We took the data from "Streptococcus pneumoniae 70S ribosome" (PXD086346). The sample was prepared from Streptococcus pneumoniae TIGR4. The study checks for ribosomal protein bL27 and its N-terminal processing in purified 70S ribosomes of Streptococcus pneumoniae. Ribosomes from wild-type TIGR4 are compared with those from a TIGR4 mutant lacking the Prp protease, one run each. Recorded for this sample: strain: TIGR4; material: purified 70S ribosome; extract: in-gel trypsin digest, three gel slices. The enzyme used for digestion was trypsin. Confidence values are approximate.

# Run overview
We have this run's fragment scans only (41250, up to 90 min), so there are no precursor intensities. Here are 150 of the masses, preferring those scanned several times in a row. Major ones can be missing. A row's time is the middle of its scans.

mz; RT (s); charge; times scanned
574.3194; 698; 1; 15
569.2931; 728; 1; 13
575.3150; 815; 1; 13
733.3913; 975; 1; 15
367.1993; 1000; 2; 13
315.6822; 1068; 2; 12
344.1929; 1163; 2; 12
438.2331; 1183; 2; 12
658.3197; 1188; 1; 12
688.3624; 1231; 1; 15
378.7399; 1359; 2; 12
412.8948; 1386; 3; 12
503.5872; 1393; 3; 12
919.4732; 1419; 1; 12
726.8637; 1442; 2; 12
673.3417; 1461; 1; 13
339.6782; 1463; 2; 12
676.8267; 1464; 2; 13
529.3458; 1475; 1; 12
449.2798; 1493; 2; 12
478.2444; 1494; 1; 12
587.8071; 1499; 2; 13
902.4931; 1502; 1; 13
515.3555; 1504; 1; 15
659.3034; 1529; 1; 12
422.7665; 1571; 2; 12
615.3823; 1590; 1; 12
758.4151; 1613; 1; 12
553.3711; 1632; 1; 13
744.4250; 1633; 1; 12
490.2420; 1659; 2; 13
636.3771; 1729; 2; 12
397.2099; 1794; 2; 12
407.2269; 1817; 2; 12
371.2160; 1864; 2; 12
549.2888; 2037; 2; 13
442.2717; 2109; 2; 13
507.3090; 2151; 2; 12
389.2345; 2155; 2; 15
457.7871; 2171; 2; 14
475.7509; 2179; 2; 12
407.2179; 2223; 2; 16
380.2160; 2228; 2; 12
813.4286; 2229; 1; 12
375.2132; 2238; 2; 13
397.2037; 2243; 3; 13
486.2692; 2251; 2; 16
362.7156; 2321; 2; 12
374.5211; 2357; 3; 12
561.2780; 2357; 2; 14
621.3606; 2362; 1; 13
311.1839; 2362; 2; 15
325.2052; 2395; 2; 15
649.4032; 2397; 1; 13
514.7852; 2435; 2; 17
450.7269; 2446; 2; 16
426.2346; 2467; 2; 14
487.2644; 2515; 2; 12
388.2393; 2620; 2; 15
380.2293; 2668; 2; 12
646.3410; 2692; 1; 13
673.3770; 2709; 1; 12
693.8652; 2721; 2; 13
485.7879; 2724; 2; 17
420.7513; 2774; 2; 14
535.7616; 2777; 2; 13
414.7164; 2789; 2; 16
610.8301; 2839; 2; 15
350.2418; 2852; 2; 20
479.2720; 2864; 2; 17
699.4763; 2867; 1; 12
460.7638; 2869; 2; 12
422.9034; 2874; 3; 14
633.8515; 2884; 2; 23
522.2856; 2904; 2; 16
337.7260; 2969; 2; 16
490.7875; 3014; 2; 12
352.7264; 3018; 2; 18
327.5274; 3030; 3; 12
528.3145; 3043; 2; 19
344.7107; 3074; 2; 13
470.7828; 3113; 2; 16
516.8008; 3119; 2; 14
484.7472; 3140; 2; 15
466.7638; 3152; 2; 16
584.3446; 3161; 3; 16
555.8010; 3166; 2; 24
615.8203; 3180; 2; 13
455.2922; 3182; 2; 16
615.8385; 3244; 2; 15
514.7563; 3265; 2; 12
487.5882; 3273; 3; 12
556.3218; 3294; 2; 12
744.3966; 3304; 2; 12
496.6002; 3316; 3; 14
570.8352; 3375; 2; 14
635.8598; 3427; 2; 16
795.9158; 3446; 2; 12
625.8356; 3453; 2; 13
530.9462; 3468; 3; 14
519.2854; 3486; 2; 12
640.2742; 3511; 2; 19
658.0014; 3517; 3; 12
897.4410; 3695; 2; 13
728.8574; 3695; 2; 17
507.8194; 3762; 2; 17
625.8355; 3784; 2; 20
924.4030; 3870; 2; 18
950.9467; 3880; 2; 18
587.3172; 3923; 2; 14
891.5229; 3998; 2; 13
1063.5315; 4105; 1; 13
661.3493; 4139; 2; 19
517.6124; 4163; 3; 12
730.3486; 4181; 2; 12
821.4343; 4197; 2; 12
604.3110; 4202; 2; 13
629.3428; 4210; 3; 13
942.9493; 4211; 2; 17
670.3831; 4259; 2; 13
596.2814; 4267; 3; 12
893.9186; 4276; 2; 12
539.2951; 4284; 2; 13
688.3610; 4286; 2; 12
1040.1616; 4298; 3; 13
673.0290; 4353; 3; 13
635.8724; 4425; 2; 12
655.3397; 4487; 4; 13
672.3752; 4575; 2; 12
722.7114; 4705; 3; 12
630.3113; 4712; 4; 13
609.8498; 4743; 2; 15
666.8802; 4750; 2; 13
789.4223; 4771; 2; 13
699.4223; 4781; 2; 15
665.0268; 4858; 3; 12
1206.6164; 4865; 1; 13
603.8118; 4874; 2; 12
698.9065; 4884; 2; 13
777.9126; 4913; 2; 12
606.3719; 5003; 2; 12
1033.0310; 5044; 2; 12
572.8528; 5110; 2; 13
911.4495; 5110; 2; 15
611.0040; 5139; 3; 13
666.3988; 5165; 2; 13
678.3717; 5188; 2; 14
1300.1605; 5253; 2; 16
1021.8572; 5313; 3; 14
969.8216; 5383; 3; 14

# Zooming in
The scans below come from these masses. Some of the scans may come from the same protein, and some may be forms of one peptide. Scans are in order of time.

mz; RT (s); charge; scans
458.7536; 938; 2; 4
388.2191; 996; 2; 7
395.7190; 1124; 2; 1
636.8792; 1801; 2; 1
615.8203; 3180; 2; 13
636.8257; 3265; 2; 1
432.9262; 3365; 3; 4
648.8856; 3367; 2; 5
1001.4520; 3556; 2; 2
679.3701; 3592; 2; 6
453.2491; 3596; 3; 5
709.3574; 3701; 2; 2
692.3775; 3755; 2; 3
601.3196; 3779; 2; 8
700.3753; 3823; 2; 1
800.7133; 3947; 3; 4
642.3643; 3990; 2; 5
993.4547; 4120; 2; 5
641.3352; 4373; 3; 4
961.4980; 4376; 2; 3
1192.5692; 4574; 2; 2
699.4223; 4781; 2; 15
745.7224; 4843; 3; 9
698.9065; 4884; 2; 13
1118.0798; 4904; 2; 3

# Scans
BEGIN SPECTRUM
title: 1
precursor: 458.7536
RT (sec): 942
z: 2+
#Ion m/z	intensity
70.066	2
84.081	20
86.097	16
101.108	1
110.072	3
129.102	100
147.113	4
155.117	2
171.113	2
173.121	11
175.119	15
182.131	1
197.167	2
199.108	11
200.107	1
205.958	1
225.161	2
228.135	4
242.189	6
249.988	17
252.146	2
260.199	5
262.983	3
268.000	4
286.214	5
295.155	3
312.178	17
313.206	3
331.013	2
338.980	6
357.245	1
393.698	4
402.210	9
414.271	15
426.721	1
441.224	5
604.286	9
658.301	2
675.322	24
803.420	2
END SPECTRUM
Proposed sequence: LKAYEHR [99%]
Ions assigned: 175.119 y1, 312.178 y2, 441.224 y3, 604.286 y4, 675.322 y5, 803.420 y6, 402.210 y6^2, 242.189 b2, 295.155 y2-NH3, 658.301 y5-NH3, 393.698 y6-NH3^2, 225.161 b2-NH3, 84.081 imm. K-NH3, 86.097 imm. L/I, 101.108 imm. K, 110.072 imm. H

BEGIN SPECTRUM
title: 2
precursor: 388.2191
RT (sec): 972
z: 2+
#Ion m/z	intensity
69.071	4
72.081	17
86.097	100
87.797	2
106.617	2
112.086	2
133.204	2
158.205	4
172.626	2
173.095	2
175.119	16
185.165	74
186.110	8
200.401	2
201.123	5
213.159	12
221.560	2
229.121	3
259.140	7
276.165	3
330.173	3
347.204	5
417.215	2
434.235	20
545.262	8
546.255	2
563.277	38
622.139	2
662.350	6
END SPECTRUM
Proposed sequence: IVESATR [99%]
Ions assigned: 175.119 y1, 276.165 y2, 347.204 y3, 434.235 y4, 563.277 y5, 662.350 y6, 213.159 b2, 259.140 y2-NH3, 330.173 y3-NH3, 417.215 y4-NH3, 545.262 y5-H2O, 546.255 y5-NH3, 185.165 a2, 72.081 imm. V, 86.097 imm. L/I, 112.086 imm. R-NH3

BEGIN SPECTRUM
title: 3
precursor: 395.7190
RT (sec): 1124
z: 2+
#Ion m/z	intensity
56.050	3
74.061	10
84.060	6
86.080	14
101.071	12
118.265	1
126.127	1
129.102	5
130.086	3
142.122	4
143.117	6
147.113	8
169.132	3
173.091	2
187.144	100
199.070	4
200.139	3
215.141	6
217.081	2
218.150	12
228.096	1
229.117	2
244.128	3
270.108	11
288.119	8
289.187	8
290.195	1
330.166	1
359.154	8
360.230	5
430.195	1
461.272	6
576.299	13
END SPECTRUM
Proposed sequence: TLDTAAAK [99%]
Ions assigned: 147.113 y1, 218.150 y2, 289.187 y3, 461.272 y5, 576.299 y6, 215.141 b2, 330.166 b3, 129.102 y1-H2O, 130.086 y1-NH3, 200.139 y2-H2O, 74.061 a1, 187.144 a2, 173.091 internal TA, 199.070 internal DT-H2O, 217.081 internal DT, 229.117 internal LD, 244.128 internal TAA, 270.108 internal DTA-H2O, 288.119 internal DTA, 359.154 internal DTAA

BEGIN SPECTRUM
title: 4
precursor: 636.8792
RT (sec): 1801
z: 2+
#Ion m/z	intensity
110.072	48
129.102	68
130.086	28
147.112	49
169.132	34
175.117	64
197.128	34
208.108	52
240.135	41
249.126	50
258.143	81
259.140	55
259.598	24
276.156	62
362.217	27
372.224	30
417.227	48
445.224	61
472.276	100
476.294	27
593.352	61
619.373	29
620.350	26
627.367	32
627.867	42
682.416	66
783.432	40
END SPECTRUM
Proposed sequence: no reliable match

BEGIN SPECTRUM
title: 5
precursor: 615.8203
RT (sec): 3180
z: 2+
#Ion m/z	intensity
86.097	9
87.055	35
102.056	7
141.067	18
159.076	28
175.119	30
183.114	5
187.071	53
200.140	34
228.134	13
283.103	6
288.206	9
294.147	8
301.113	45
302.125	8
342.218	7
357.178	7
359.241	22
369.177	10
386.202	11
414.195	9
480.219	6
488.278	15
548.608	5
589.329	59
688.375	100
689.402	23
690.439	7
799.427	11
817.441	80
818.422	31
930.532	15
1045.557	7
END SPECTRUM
Proposed sequence: GENLEVTEAIR [99%]
Ions assigned: 175.119 y1, 288.206 y2, 359.241 y3, 488.278 y4, 589.329 y5, 817.441 y7, 930.532 y8, 187.071 b2, 301.113 b3, 414.195 b4, 342.218 y3-NH3, 799.427 y7-H2O, 283.103 b3-H2O, 159.076 a2, 386.202 a4, 200.140 internal NL-CO, 228.134 internal NL, 357.178 internal ENL, 86.097 imm. L/I, 87.055 imm. N, 102.056 imm. E

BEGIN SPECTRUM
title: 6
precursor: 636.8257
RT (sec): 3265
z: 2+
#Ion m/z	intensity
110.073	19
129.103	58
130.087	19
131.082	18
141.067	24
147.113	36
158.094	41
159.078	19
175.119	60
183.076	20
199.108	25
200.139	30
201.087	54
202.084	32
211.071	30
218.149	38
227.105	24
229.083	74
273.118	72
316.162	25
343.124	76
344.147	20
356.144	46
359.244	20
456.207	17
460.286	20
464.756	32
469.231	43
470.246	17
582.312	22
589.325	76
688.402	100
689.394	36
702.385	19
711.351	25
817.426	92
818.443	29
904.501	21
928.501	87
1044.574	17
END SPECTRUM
Compared with scan 5, this peptide measures about 42.01 Da heavier. The peaks in common include scan 5's y1, y3, y5 and y7. Moved by the same mass: that scan's b2 to 229.083, b3 to 343.124, b4 to 456.207.
Proposed sequence: [Acetyl]-GENLEVTEAIR [85%]
Ions assigned: 175.119 y1, 359.244 y3, 589.325 y5, 688.402 y6, 817.426 y7, 1044.574 y9, 229.083 b2, 343.124 b3, 456.207 b4, 158.094 y1-NH3, 211.071 b2-H2O, 201.087 a2

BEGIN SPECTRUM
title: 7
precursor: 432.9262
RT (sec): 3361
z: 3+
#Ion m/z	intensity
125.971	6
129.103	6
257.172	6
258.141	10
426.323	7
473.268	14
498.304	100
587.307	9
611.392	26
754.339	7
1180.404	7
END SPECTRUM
Proposed sequence: RLIDIVNPTQK [90%]
Ions assigned: 473.268 y4, 587.307 y5, 498.304 b4, 611.392 b5, 129.103 y1-H2O, 258.141 y2-NH3

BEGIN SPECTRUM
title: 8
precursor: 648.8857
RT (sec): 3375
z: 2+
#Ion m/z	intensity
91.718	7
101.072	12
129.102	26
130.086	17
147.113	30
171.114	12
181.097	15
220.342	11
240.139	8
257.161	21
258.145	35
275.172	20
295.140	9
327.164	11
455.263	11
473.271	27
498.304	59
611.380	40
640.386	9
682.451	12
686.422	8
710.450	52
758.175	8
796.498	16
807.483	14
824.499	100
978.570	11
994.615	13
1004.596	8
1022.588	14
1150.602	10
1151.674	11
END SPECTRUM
Same neutral mass as scan 7, in a different charge state and at about the same time. The peaks in common include that scan's b4, b5 and y4.
Proposed sequence: RLIDIVNPTQK [99%]
Ions assigned: 147.113 y1, 275.172 y2, 473.271 y4, 498.304 b4, 611.380 b5, 710.450 b6, 824.499 b7, 1022.588 b9, 129.102 y1-H2O, 130.086 y1-NH3, 257.161 y2-H2O, 258.145 y2-NH3, 455.263 y4-H2O, 807.483 b7-NH3, 1004.596 b9-H2O, 796.498 a7, 327.164 internal PTQ, 101.072 imm. Q

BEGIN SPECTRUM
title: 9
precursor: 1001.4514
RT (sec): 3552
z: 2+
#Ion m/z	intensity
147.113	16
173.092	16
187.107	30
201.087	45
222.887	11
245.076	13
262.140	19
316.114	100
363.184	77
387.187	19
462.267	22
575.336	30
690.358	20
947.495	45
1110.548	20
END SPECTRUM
Proposed sequence: AEDVSQDM[Oxidation]YGSIDLVTDK [99%]
Ions assigned: 147.113 y1, 262.140 y2, 363.184 y3, 575.336 y5, 690.358 y6, 947.495 y9, 1110.548 y10, 201.087 b2, 316.114 b3, 173.092 a2, 187.107 internal VS, 245.076 internal ED

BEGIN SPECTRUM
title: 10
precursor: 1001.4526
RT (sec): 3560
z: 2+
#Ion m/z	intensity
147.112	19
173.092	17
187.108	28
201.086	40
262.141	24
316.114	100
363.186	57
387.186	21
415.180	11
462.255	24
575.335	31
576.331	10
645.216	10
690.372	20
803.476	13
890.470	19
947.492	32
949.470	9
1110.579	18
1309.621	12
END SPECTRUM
Same precursor as scan 9 and at about the same time. Shared peaks include scan 9's b2, b3, y1, y2, y3, y5, y6 and y9.
Proposed sequence: AEDVSQDM[Oxidation]YGSIDLVTDK [99%]
Ions assigned: 147.112 y1, 262.141 y2, 363.186 y3, 462.255 y4, 575.335 y5, 690.372 y6, 890.470 y8, 947.492 y9, 1110.579 y10, 201.086 b2, 316.114 b3, 415.180 b4, 173.092 a2, 387.186 a4, 187.108 internal VS

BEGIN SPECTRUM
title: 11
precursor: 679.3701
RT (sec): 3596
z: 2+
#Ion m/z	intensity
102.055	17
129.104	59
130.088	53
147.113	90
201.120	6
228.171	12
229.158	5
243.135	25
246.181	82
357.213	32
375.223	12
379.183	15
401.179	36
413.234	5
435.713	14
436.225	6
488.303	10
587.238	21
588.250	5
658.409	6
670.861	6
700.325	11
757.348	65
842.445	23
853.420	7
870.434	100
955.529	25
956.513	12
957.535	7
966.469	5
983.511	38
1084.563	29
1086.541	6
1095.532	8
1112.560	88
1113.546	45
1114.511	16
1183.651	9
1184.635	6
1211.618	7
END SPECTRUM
Proposed sequence: REDGEIGLLEVK [99%]
Ions assigned: 147.113 y1, 246.181 y2, 375.223 y3, 488.303 y4, 658.409 y6, 401.179 b3, 587.238 b5, 700.325 b6, 757.348 b7, 379.183 b7^2, 870.434 b8, 435.713 b8^2, 983.511 b9, 1112.560 b10, 1211.618 b11, 130.088 y1-NH3, 228.171 y2-H2O, 229.158 y2-NH3, 357.213 y3-H2O, 853.420 b8-NH3, 1095.532 b10-NH3, 1084.563 a10, 670.861 prec-NH3^2, 243.135 internal EI, 102.055 imm. E

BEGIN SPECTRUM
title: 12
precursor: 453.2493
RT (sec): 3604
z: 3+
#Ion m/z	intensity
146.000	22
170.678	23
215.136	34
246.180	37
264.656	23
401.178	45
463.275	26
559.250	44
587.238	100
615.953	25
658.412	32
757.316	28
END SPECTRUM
The same neutral mass as scan 11, at another charge and at about the same time. The peaks in common include that scan's b3, b5, y2 and y6.
Proposed sequence: REDGEIGLLEVK [90%]
Ions assigned: 246.180 y2, 658.412 y6, 401.178 b3, 587.238 b5, 559.250 a5

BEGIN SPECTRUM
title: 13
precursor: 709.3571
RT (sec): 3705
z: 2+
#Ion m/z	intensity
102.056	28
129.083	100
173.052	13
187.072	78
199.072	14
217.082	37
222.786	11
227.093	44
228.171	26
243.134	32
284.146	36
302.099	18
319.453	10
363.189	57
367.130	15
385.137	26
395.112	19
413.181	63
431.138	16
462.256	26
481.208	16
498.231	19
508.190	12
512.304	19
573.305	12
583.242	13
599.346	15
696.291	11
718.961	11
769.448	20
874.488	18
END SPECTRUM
Proposed sequence: EDGEIGLLEVKES [90%]
Ions assigned: 363.189 y3, 462.256 y4, 874.488 y8, 302.099 b3, 431.138 b4, 583.242 b6-H2O, 102.056 a1, 217.082 a2

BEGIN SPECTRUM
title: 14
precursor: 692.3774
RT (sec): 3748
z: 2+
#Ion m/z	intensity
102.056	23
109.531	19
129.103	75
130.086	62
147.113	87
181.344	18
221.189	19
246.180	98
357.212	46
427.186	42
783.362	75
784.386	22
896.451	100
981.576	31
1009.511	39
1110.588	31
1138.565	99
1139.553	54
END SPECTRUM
Proposed sequence: [Delta:H(2)C(2)]-REDGEIGLLEVK [40%]
Ions assigned: 147.113 y1, 246.180 y2, 427.186 b3, 783.362 b7, 896.451 b8, 1138.565 b10, 129.103 y1-H2O, 130.086 y1-NH3, 357.212 y3-H2O, 102.056 imm. E

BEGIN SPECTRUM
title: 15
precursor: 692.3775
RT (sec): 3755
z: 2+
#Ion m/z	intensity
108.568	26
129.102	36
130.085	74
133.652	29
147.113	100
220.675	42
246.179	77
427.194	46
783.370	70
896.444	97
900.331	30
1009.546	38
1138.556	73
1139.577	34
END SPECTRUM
Compared with scan 11, this peptide measures about 26.01 Da heavier. Recurring here: scan 11's y1 and y2. Moved by the same mass: scan 11's b3 to 427.194, b7 to 783.370, b8 to 896.444, b9 to 1009.546, b10 to 1138.556.
Proposed sequence: [Delta:H(2)C(2)]-REDGEIGLLEVK [85%]
Ions assigned: 147.113 y1, 246.179 y2, 427.194 b3, 783.370 b7, 896.444 b8, 1009.546 b9, 1138.556 b10, 129.102 y1-H2O, 130.085 y1-NH3

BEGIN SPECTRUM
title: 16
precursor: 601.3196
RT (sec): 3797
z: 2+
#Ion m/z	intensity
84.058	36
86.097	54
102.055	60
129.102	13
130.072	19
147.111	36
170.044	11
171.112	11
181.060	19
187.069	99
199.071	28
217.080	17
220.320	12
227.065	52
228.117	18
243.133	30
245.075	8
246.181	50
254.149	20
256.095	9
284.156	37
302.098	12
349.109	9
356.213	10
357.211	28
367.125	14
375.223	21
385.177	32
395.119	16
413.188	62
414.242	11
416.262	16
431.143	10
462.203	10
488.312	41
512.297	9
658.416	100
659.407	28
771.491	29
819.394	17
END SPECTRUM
Compared with scan 11, the neutral mass is about 156.10 Da lighter. The peaks in common include that scan's y1, y2, y3, y4 and y6. Shifted by that mass: that scan's b3 to 245.075 (b2 here), b5 to 431.143 (b4 here).
Proposed sequence: EDGEIGLLEVK [99%]
Ions assigned: 147.111 y1, 246.181 y2, 375.223 y3, 488.312 y4, 658.416 y6, 771.491 y7, 245.075 b2, 302.098 b3, 431.143 b4, 129.102 y1-H2O, 357.211 y3-H2O, 227.065 b2-H2O, 102.055 a1, 217.080 a2, 171.112 internal IG, 243.133 internal EI, 86.097 imm. L/I

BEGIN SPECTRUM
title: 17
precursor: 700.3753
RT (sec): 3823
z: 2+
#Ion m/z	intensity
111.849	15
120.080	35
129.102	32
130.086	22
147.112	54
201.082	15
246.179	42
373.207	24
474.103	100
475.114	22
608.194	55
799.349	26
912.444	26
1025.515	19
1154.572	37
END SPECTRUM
Proposed sequence: [Acetyl]-REDGEIGLLEVK [30%]
Ions assigned: 147.112 y1, 246.179 y2, 799.349 b7, 912.444 b8, 1025.515 b9, 1154.572 b10, 129.102 y1-H2O, 130.086 y1-NH3

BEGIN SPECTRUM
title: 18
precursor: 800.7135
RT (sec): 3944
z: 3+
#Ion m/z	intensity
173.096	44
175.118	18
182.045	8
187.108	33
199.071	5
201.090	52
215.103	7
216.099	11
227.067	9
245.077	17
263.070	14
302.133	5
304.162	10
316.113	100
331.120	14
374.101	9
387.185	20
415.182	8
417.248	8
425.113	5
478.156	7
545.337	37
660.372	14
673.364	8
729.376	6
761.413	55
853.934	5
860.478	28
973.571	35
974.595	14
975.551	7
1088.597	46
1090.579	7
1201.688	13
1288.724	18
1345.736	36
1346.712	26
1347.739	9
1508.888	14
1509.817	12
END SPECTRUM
Compared with scan 10, the neutral mass is about 398.23 Da heavier. Shared peaks include scan 10's b2, b3 and b4. Shifted by that mass: scan 10's y1 to 545.337 (y4 here), y2 to 660.372 (y5 here), y3 to 761.413 (y6 here), y4 to 860.478 (y7 here), y5 to 973.571 (y8 here).
Proposed sequence: AEDVSQDM[Oxidation]YGSIDLVTDKIER [99%]
Ions assigned: 175.118 y1, 304.162 y2, 417.248 y3, 545.337 y4, 660.372 y5, 761.413 y6, 860.478 y7, 973.571 y8, 1088.597 y9, 1201.688 y10, 1288.724 y11, 1345.736 y12, 673.364 y12^2, 201.090 b2, 316.113 b3, 415.182 b4, 187.108 internal VS, 215.103 internal DV, 216.099 internal SQ, 227.067 internal ED-H2O, 245.077 internal ED, 263.070 internal DM[Oxidation], 302.133 internal DVS

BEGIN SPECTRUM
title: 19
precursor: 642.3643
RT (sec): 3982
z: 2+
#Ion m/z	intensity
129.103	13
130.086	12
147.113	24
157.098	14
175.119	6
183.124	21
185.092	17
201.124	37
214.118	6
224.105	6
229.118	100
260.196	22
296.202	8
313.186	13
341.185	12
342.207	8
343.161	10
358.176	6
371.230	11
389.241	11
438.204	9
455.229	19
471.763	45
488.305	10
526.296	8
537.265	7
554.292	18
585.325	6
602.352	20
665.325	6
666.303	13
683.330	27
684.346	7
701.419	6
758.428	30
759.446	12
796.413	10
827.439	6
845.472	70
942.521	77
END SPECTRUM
Proposed sequence: LDLPSGVNVEIK [99%]
Ions assigned: 147.113 y1, 260.196 y2, 389.241 y3, 488.305 y4, 602.352 y5, 701.419 y6, 758.428 y7, 845.472 y8, 942.521 y9, 471.763 y9^2, 229.118 b2, 342.207 b3, 526.296 b5, 796.413 b8, 129.103 y1-H2O, 130.086 y1-NH3, 371.230 y3-H2O, 585.325 y5-NH3, 201.124 a2, 157.098 internal GV, 185.092 internal PS, 214.118 internal VN, 313.186 internal VNV, 343.161 internal NVE, 554.292 internal PSGVNV

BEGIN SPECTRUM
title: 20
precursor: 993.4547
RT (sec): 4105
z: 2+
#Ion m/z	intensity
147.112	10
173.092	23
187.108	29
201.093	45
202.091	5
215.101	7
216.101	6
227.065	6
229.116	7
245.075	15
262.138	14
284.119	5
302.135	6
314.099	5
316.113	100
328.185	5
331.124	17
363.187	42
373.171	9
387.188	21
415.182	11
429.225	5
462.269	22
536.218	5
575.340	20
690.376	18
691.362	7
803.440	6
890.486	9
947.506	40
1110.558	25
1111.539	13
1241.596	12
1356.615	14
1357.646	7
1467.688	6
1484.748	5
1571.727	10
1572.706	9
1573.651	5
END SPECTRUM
Relative to scan 9, this peptide measures about 15.99 Da lighter. The peaks in common include that scan's b3, y1, y2, y3, y5, y9 and y10.
Proposed sequence: AEDVSQDMYGSIDLVTDK [99%]
Ions assigned: 147.112 y1, 262.138 y2, 363.187 y3, 575.340 y5, 690.376 y6, 803.440 y7, 890.486 y8, 947.506 y9, 1110.558 y10, 1241.596 y11, 1356.615 y12, 1571.727 y14, 316.113 b3, 415.182 b4, 1467.688 y13-NH3, 173.092 a2, 387.188 a4, 187.108 internal VS, 215.101 internal DV, 227.065 internal ED-H2O, 229.116 internal ID, 245.075 internal ED, 302.135 internal DVS, 328.185 internal DLV, 331.124 internal SQD, 373.171 internal GSID

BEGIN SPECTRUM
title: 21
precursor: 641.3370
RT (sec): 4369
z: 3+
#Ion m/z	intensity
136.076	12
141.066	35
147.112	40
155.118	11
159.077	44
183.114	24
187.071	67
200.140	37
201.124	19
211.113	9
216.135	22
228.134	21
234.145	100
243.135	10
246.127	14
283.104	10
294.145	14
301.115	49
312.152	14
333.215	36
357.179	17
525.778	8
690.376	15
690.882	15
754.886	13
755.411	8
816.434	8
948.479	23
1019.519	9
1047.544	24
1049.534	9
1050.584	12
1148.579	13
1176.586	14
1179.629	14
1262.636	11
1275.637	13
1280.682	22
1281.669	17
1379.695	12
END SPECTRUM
Against scan 5, this peptide measures about 691.36 Da heavier. Recurring here: scan 5's b2 and b3. Moved by the same mass: scan 5's y3 to 1050.584 (y9 here), y4 to 1179.629 (y10 here), y5 to 1280.682 (y11 here).
Proposed sequence: GENLEVTEAIRDYVVSK [99%]
Ions assigned: 147.112 y1, 234.145 y2, 333.215 y3, 1050.584 y9, 1179.629 y10, 1280.682 y11, 690.376 y12^2, 754.886 y13^2, 187.071 b2, 301.115 b3, 216.135 y2-H2O, 283.104 b3-H2O, 159.077 a2, 183.114 internal VT-H2O, 200.140 internal NL-CO, 201.124 internal VT, 228.134 internal NL, 243.135 internal LE, 357.179 internal ENL, 136.076 imm. Y, 690.882 y12^2+i

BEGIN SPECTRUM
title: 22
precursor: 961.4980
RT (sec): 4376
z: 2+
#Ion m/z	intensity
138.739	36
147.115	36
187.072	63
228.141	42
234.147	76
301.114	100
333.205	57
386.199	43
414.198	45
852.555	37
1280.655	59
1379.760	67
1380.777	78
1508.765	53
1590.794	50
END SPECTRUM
The same neutral mass as scan 21, in a different charge state and at about the same time. Shared peaks include scan 21's b2, b3, y1 and y2.
Proposed sequence: GENLEVTEAIRDYVVSK [90%]
Ions assigned: 147.115 y1, 234.147 y2, 1379.760 y12, 187.072 b2, 301.114 b3, 414.198 b4

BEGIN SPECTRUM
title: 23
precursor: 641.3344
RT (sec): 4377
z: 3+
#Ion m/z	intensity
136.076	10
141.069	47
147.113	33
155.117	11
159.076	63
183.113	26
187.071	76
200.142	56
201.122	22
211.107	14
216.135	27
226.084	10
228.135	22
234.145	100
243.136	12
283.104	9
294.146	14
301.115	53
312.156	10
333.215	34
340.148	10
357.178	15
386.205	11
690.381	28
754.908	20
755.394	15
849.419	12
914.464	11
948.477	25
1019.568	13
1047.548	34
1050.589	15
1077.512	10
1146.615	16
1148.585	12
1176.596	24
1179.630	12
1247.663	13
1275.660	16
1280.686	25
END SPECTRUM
The same neutral mass as scan 22, in a different charge state and at about the same time. Recurring here: that scan's b2, b3, y1 and y2.
Proposed sequence: GENLEVTEAIRDYVVSK [99%]
Ions assigned: 147.113 y1, 234.145 y2, 333.215 y3, 1050.589 y9, 1179.630 y10, 1280.686 y11, 690.381 y12^2, 754.908 y13^2, 187.071 b2, 301.115 b3, 216.135 y2-H2O, 283.104 b3-H2O, 159.076 a2, 183.113 internal VT-H2O, 201.122 internal VT, 228.135 internal NL, 243.136 internal LE, 357.178 internal ENL, 136.076 imm. Y

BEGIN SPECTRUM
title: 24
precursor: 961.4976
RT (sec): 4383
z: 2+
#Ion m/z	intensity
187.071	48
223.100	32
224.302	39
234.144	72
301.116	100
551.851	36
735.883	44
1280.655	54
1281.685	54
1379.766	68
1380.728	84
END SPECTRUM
The same neutral mass as scan 23, in a different charge state and at about the same time. Recurring here: scan 23's b2, b3 and y2.
Proposed sequence: GENLEVTEAIRDYVVSK [90%]
Ions assigned: 234.144 y2, 1379.766 y12, 187.071 b2, 301.116 b3

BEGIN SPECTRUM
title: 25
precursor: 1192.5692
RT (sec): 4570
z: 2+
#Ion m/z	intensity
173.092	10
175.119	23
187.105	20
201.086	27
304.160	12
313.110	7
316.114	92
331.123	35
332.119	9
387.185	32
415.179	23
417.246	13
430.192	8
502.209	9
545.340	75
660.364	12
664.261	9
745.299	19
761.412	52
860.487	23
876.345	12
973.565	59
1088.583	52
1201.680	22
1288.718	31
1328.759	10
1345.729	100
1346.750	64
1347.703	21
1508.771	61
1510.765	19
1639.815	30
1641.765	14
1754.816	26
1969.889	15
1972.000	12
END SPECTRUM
Compared with scan 18, this peptide measures about 15.99 Da lighter. Shared peaks include scan 18's y5, y6, y7, y8, y9, y10, y11 and y12.
Proposed sequence: AEDVSQDMYGSIDLVTDKIER [99%]
Ions assigned: 175.119 y1, 304.160 y2, 417.246 y3, 545.340 y4, 660.364 y5, 761.412 y6, 860.487 y7, 973.565 y8, 1088.583 y9, 1201.680 y10, 1288.718 y11, 1345.729 y12, 1508.771 y13, 1639.815 y14, 201.086 b2, 316.114 b3, 415.179 b4, 502.209 b5, 745.299 b7, 876.345 b8, 173.092 a2, 387.185 a4, 187.105 internal VS, 331.123 internal SQD, 430.192 internal DVSQ

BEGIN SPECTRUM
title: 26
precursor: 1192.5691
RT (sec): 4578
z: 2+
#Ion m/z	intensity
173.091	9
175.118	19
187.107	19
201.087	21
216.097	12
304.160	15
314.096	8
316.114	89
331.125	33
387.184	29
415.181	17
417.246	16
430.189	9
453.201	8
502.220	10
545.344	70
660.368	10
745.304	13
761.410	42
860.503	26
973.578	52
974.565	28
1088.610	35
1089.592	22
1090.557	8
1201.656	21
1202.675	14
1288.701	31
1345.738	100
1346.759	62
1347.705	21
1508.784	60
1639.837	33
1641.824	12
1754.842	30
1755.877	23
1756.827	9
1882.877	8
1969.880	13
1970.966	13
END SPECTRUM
The same precursor as scan 25 and at about the same time. Shared peaks include that scan's y5, y6, y8, y10, y11, y12, y13 and y14.
Proposed sequence: AEDVSQDMYGSIDLVTDKIER [99%]
Ions assigned: 175.118 y1, 304.160 y2, 417.246 y3, 545.344 y4, 660.368 y5, 761.410 y6, 973.578 y8, 1088.610 y9, 1201.656 y10, 1288.701 y11, 1345.738 y12, 1508.784 y13, 1639.837 y14, 1754.842 y15, 201.087 b2, 316.114 b3, 415.181 b4, 502.220 b5, 745.304 b7, 173.091 a2, 187.107 internal VS, 216.097 internal SQ, 331.125 internal SQD

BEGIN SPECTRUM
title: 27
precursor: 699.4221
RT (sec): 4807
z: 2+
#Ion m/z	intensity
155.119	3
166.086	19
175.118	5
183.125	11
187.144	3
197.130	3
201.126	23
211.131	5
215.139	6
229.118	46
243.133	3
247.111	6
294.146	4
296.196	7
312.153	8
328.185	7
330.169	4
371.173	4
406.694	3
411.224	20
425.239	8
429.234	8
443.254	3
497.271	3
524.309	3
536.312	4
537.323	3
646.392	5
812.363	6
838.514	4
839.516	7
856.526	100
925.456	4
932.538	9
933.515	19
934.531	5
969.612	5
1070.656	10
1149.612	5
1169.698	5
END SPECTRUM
Proposed sequence: VEVTIPLGSITLR [99%]
Ions assigned: 175.118 y1, 646.392 y6, 856.526 y8, 969.612 y9, 1070.656 y10, 229.118 b2, 328.185 b3, 429.234 b4, 838.514 y8-H2O, 411.224 b4-H2O, 524.309 b5-H2O, 201.126 a2, 187.144 internal TI-CO, 197.130 internal TI-H2O, 215.139 internal TI

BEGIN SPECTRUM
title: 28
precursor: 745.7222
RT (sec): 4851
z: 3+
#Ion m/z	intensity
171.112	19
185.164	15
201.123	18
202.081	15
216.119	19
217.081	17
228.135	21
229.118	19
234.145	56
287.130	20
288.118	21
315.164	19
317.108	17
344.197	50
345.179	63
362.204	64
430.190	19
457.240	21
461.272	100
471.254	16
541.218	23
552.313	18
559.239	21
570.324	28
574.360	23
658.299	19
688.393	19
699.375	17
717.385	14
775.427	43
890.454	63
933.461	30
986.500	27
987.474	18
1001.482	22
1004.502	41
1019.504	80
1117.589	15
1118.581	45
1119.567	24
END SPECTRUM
Proposed sequence: VATGQLFTDALVEDSNIVQSK [99%]
Ions assigned: 234.145 y2, 362.204 y3, 461.272 y4, 574.360 y5, 688.393 y6, 775.427 y7, 890.454 y8, 1019.504 y9, 1118.581 y10, 171.112 b2, 457.240 b5, 570.324 b6, 717.385 b7, 933.461 b9, 1004.502 b10, 1117.589 b11, 344.197 y3-H2O, 345.179 y3-NH3, 1001.482 y9-H2O, 552.313 b6-H2O, 699.375 b7-H2O, 986.500 b10-H2O, 987.474 b10-NH3, 201.123 internal VE-CO, 202.081 internal SN, 217.081 internal TD, 228.135 internal NI, 229.118 internal VE, 288.118 internal TDA, 315.164 internal SNI, 317.108 internal DSN, 430.190 internal DSNI

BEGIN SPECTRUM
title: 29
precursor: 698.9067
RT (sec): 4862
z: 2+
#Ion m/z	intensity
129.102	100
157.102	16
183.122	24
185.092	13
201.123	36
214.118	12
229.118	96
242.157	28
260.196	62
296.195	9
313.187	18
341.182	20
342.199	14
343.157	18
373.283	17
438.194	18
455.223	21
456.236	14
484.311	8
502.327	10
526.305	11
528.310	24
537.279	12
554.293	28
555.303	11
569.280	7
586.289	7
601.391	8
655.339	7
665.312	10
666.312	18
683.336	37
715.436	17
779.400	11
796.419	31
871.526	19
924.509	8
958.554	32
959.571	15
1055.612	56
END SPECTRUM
Compared with scan 19, this peptide measures about 113.08 Da heavier. Recurring here: that scan's b2, b3 and b8. Moved by the same mass: that scan's y1 to 260.196 (y2 here), y2 to 373.283 (y3 here), y3 to 502.327 (y4 here), y4 to 601.391 (y5 here), y5 to 715.436 (y6 here).
Proposed sequence: LDLPSGVNVEIKL [99%]
Ions assigned: 260.196 y2, 373.283 y3, 502.327 y4, 601.391 y5, 715.436 y6, 871.526 y8, 958.554 y9, 1055.612 y10, 528.310 y10^2, 229.118 b2, 342.199 b3, 796.419 b8, 484.311 y4-H2O, 779.400 b8-NH3, 201.123 a2, 185.092 internal PS, 214.118 internal VN, 313.187 internal VNV, 341.182 internal PSGV, 455.223 internal PSGVN, 554.293 internal PSGVNV

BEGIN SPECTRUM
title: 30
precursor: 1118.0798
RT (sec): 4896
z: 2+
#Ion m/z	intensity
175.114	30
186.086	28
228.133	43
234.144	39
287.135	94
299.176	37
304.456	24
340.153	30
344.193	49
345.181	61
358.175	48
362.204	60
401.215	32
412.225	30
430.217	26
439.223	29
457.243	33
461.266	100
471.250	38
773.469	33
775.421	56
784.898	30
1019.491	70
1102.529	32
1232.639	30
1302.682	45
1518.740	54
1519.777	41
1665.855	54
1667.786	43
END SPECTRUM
Same neutral mass as scan 28, at another charge. Shared peaks include that scan's b5, y2, y3, y4, y7 and y9.
Proposed sequence: VATGQLFTDALVEDSNIVQSK [90%]
Ions assigned: 234.144 y2, 362.204 y3, 461.266 y4, 775.421 y7, 1019.491 y9, 1302.682 y12, 1518.740 y14, 1665.855 y15, 457.243 b5, 344.193 y3-H2O, 345.181 y3-NH3, 439.223 b5-H2O, 186.086 internal GQ, 228.133 internal NI, 287.135 internal TGQ

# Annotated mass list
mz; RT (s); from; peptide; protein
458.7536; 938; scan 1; LKAYEHR; rpsJ
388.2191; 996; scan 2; IVESATR; rpsJ
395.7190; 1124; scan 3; TLDTAAAK; rpsJ
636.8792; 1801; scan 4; unknown; -
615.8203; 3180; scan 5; GENLEVTEAIR; yfiA
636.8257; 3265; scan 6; [Acetyl]-GENLEVTEAIR; yfiA
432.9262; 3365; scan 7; RLIDIVNPTQK; rpsJ
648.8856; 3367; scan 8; RLIDIVNPTQK; rpsJ
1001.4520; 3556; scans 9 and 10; AEDVSQDM[Oxidation]YGSIDLVTDK; yfiA
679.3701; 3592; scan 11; REDGEIGLLEVK; yfiA
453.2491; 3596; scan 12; REDGEIGLLEVK; yfiA
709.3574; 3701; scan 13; EDGEIGLLEVKES; yfiA
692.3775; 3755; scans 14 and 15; [Delta:H(2)C(2)]-REDGEIGLLEVK; yfiA
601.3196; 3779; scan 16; EDGEIGLLEVK; yfiA
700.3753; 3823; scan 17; [Acetyl]-REDGEIGLLEVK (only a guess); yfiA, if the peptide is right
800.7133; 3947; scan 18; AEDVSQDM[Oxidation]YGSIDLVTDKIER; yfiA
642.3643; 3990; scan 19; LDLPSGVNVEIK; rpsJ
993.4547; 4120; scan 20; AEDVSQDMYGSIDLVTDK; yfiA
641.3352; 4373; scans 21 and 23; GENLEVTEAIRDYVVSK; yfiA
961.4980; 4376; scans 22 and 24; GENLEVTEAIRDYVVSK; yfiA
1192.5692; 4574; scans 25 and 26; AEDVSQDMYGSIDLVTDKIER; yfiA
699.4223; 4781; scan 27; VEVTIPLGSITLR; yfiA
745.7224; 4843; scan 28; VATGQLFTDALVEDSNIVQSK; yfiA
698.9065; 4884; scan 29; LDLPSGVNVEIKL; rpsJ
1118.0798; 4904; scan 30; VATGQLFTDALVEDSNIVQSK; yfiA

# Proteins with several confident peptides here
- Scans 1, 2, 3, 7, 8, 19 and 29: 6 peptides of Small ribosomal subunit protein uS10 (rpsJ, P66339). These scans cover residues 10-31, 72-82 and 90-102 of its 102 residues.
- Scans 5, 6, 9, 10, 11, 12, 13, 15, 16, 18, 20, 21, 22, 23, 24, 25, 26, 27, 28 and 30: 9 peptides of Ribosome hibernation promoting factor (yfiA, A0A0H2US65). These scans cover residues 8-24, 54-87, 104-124 and 169-182 of its 182 residues. Scans 14 and 17 may belong here too.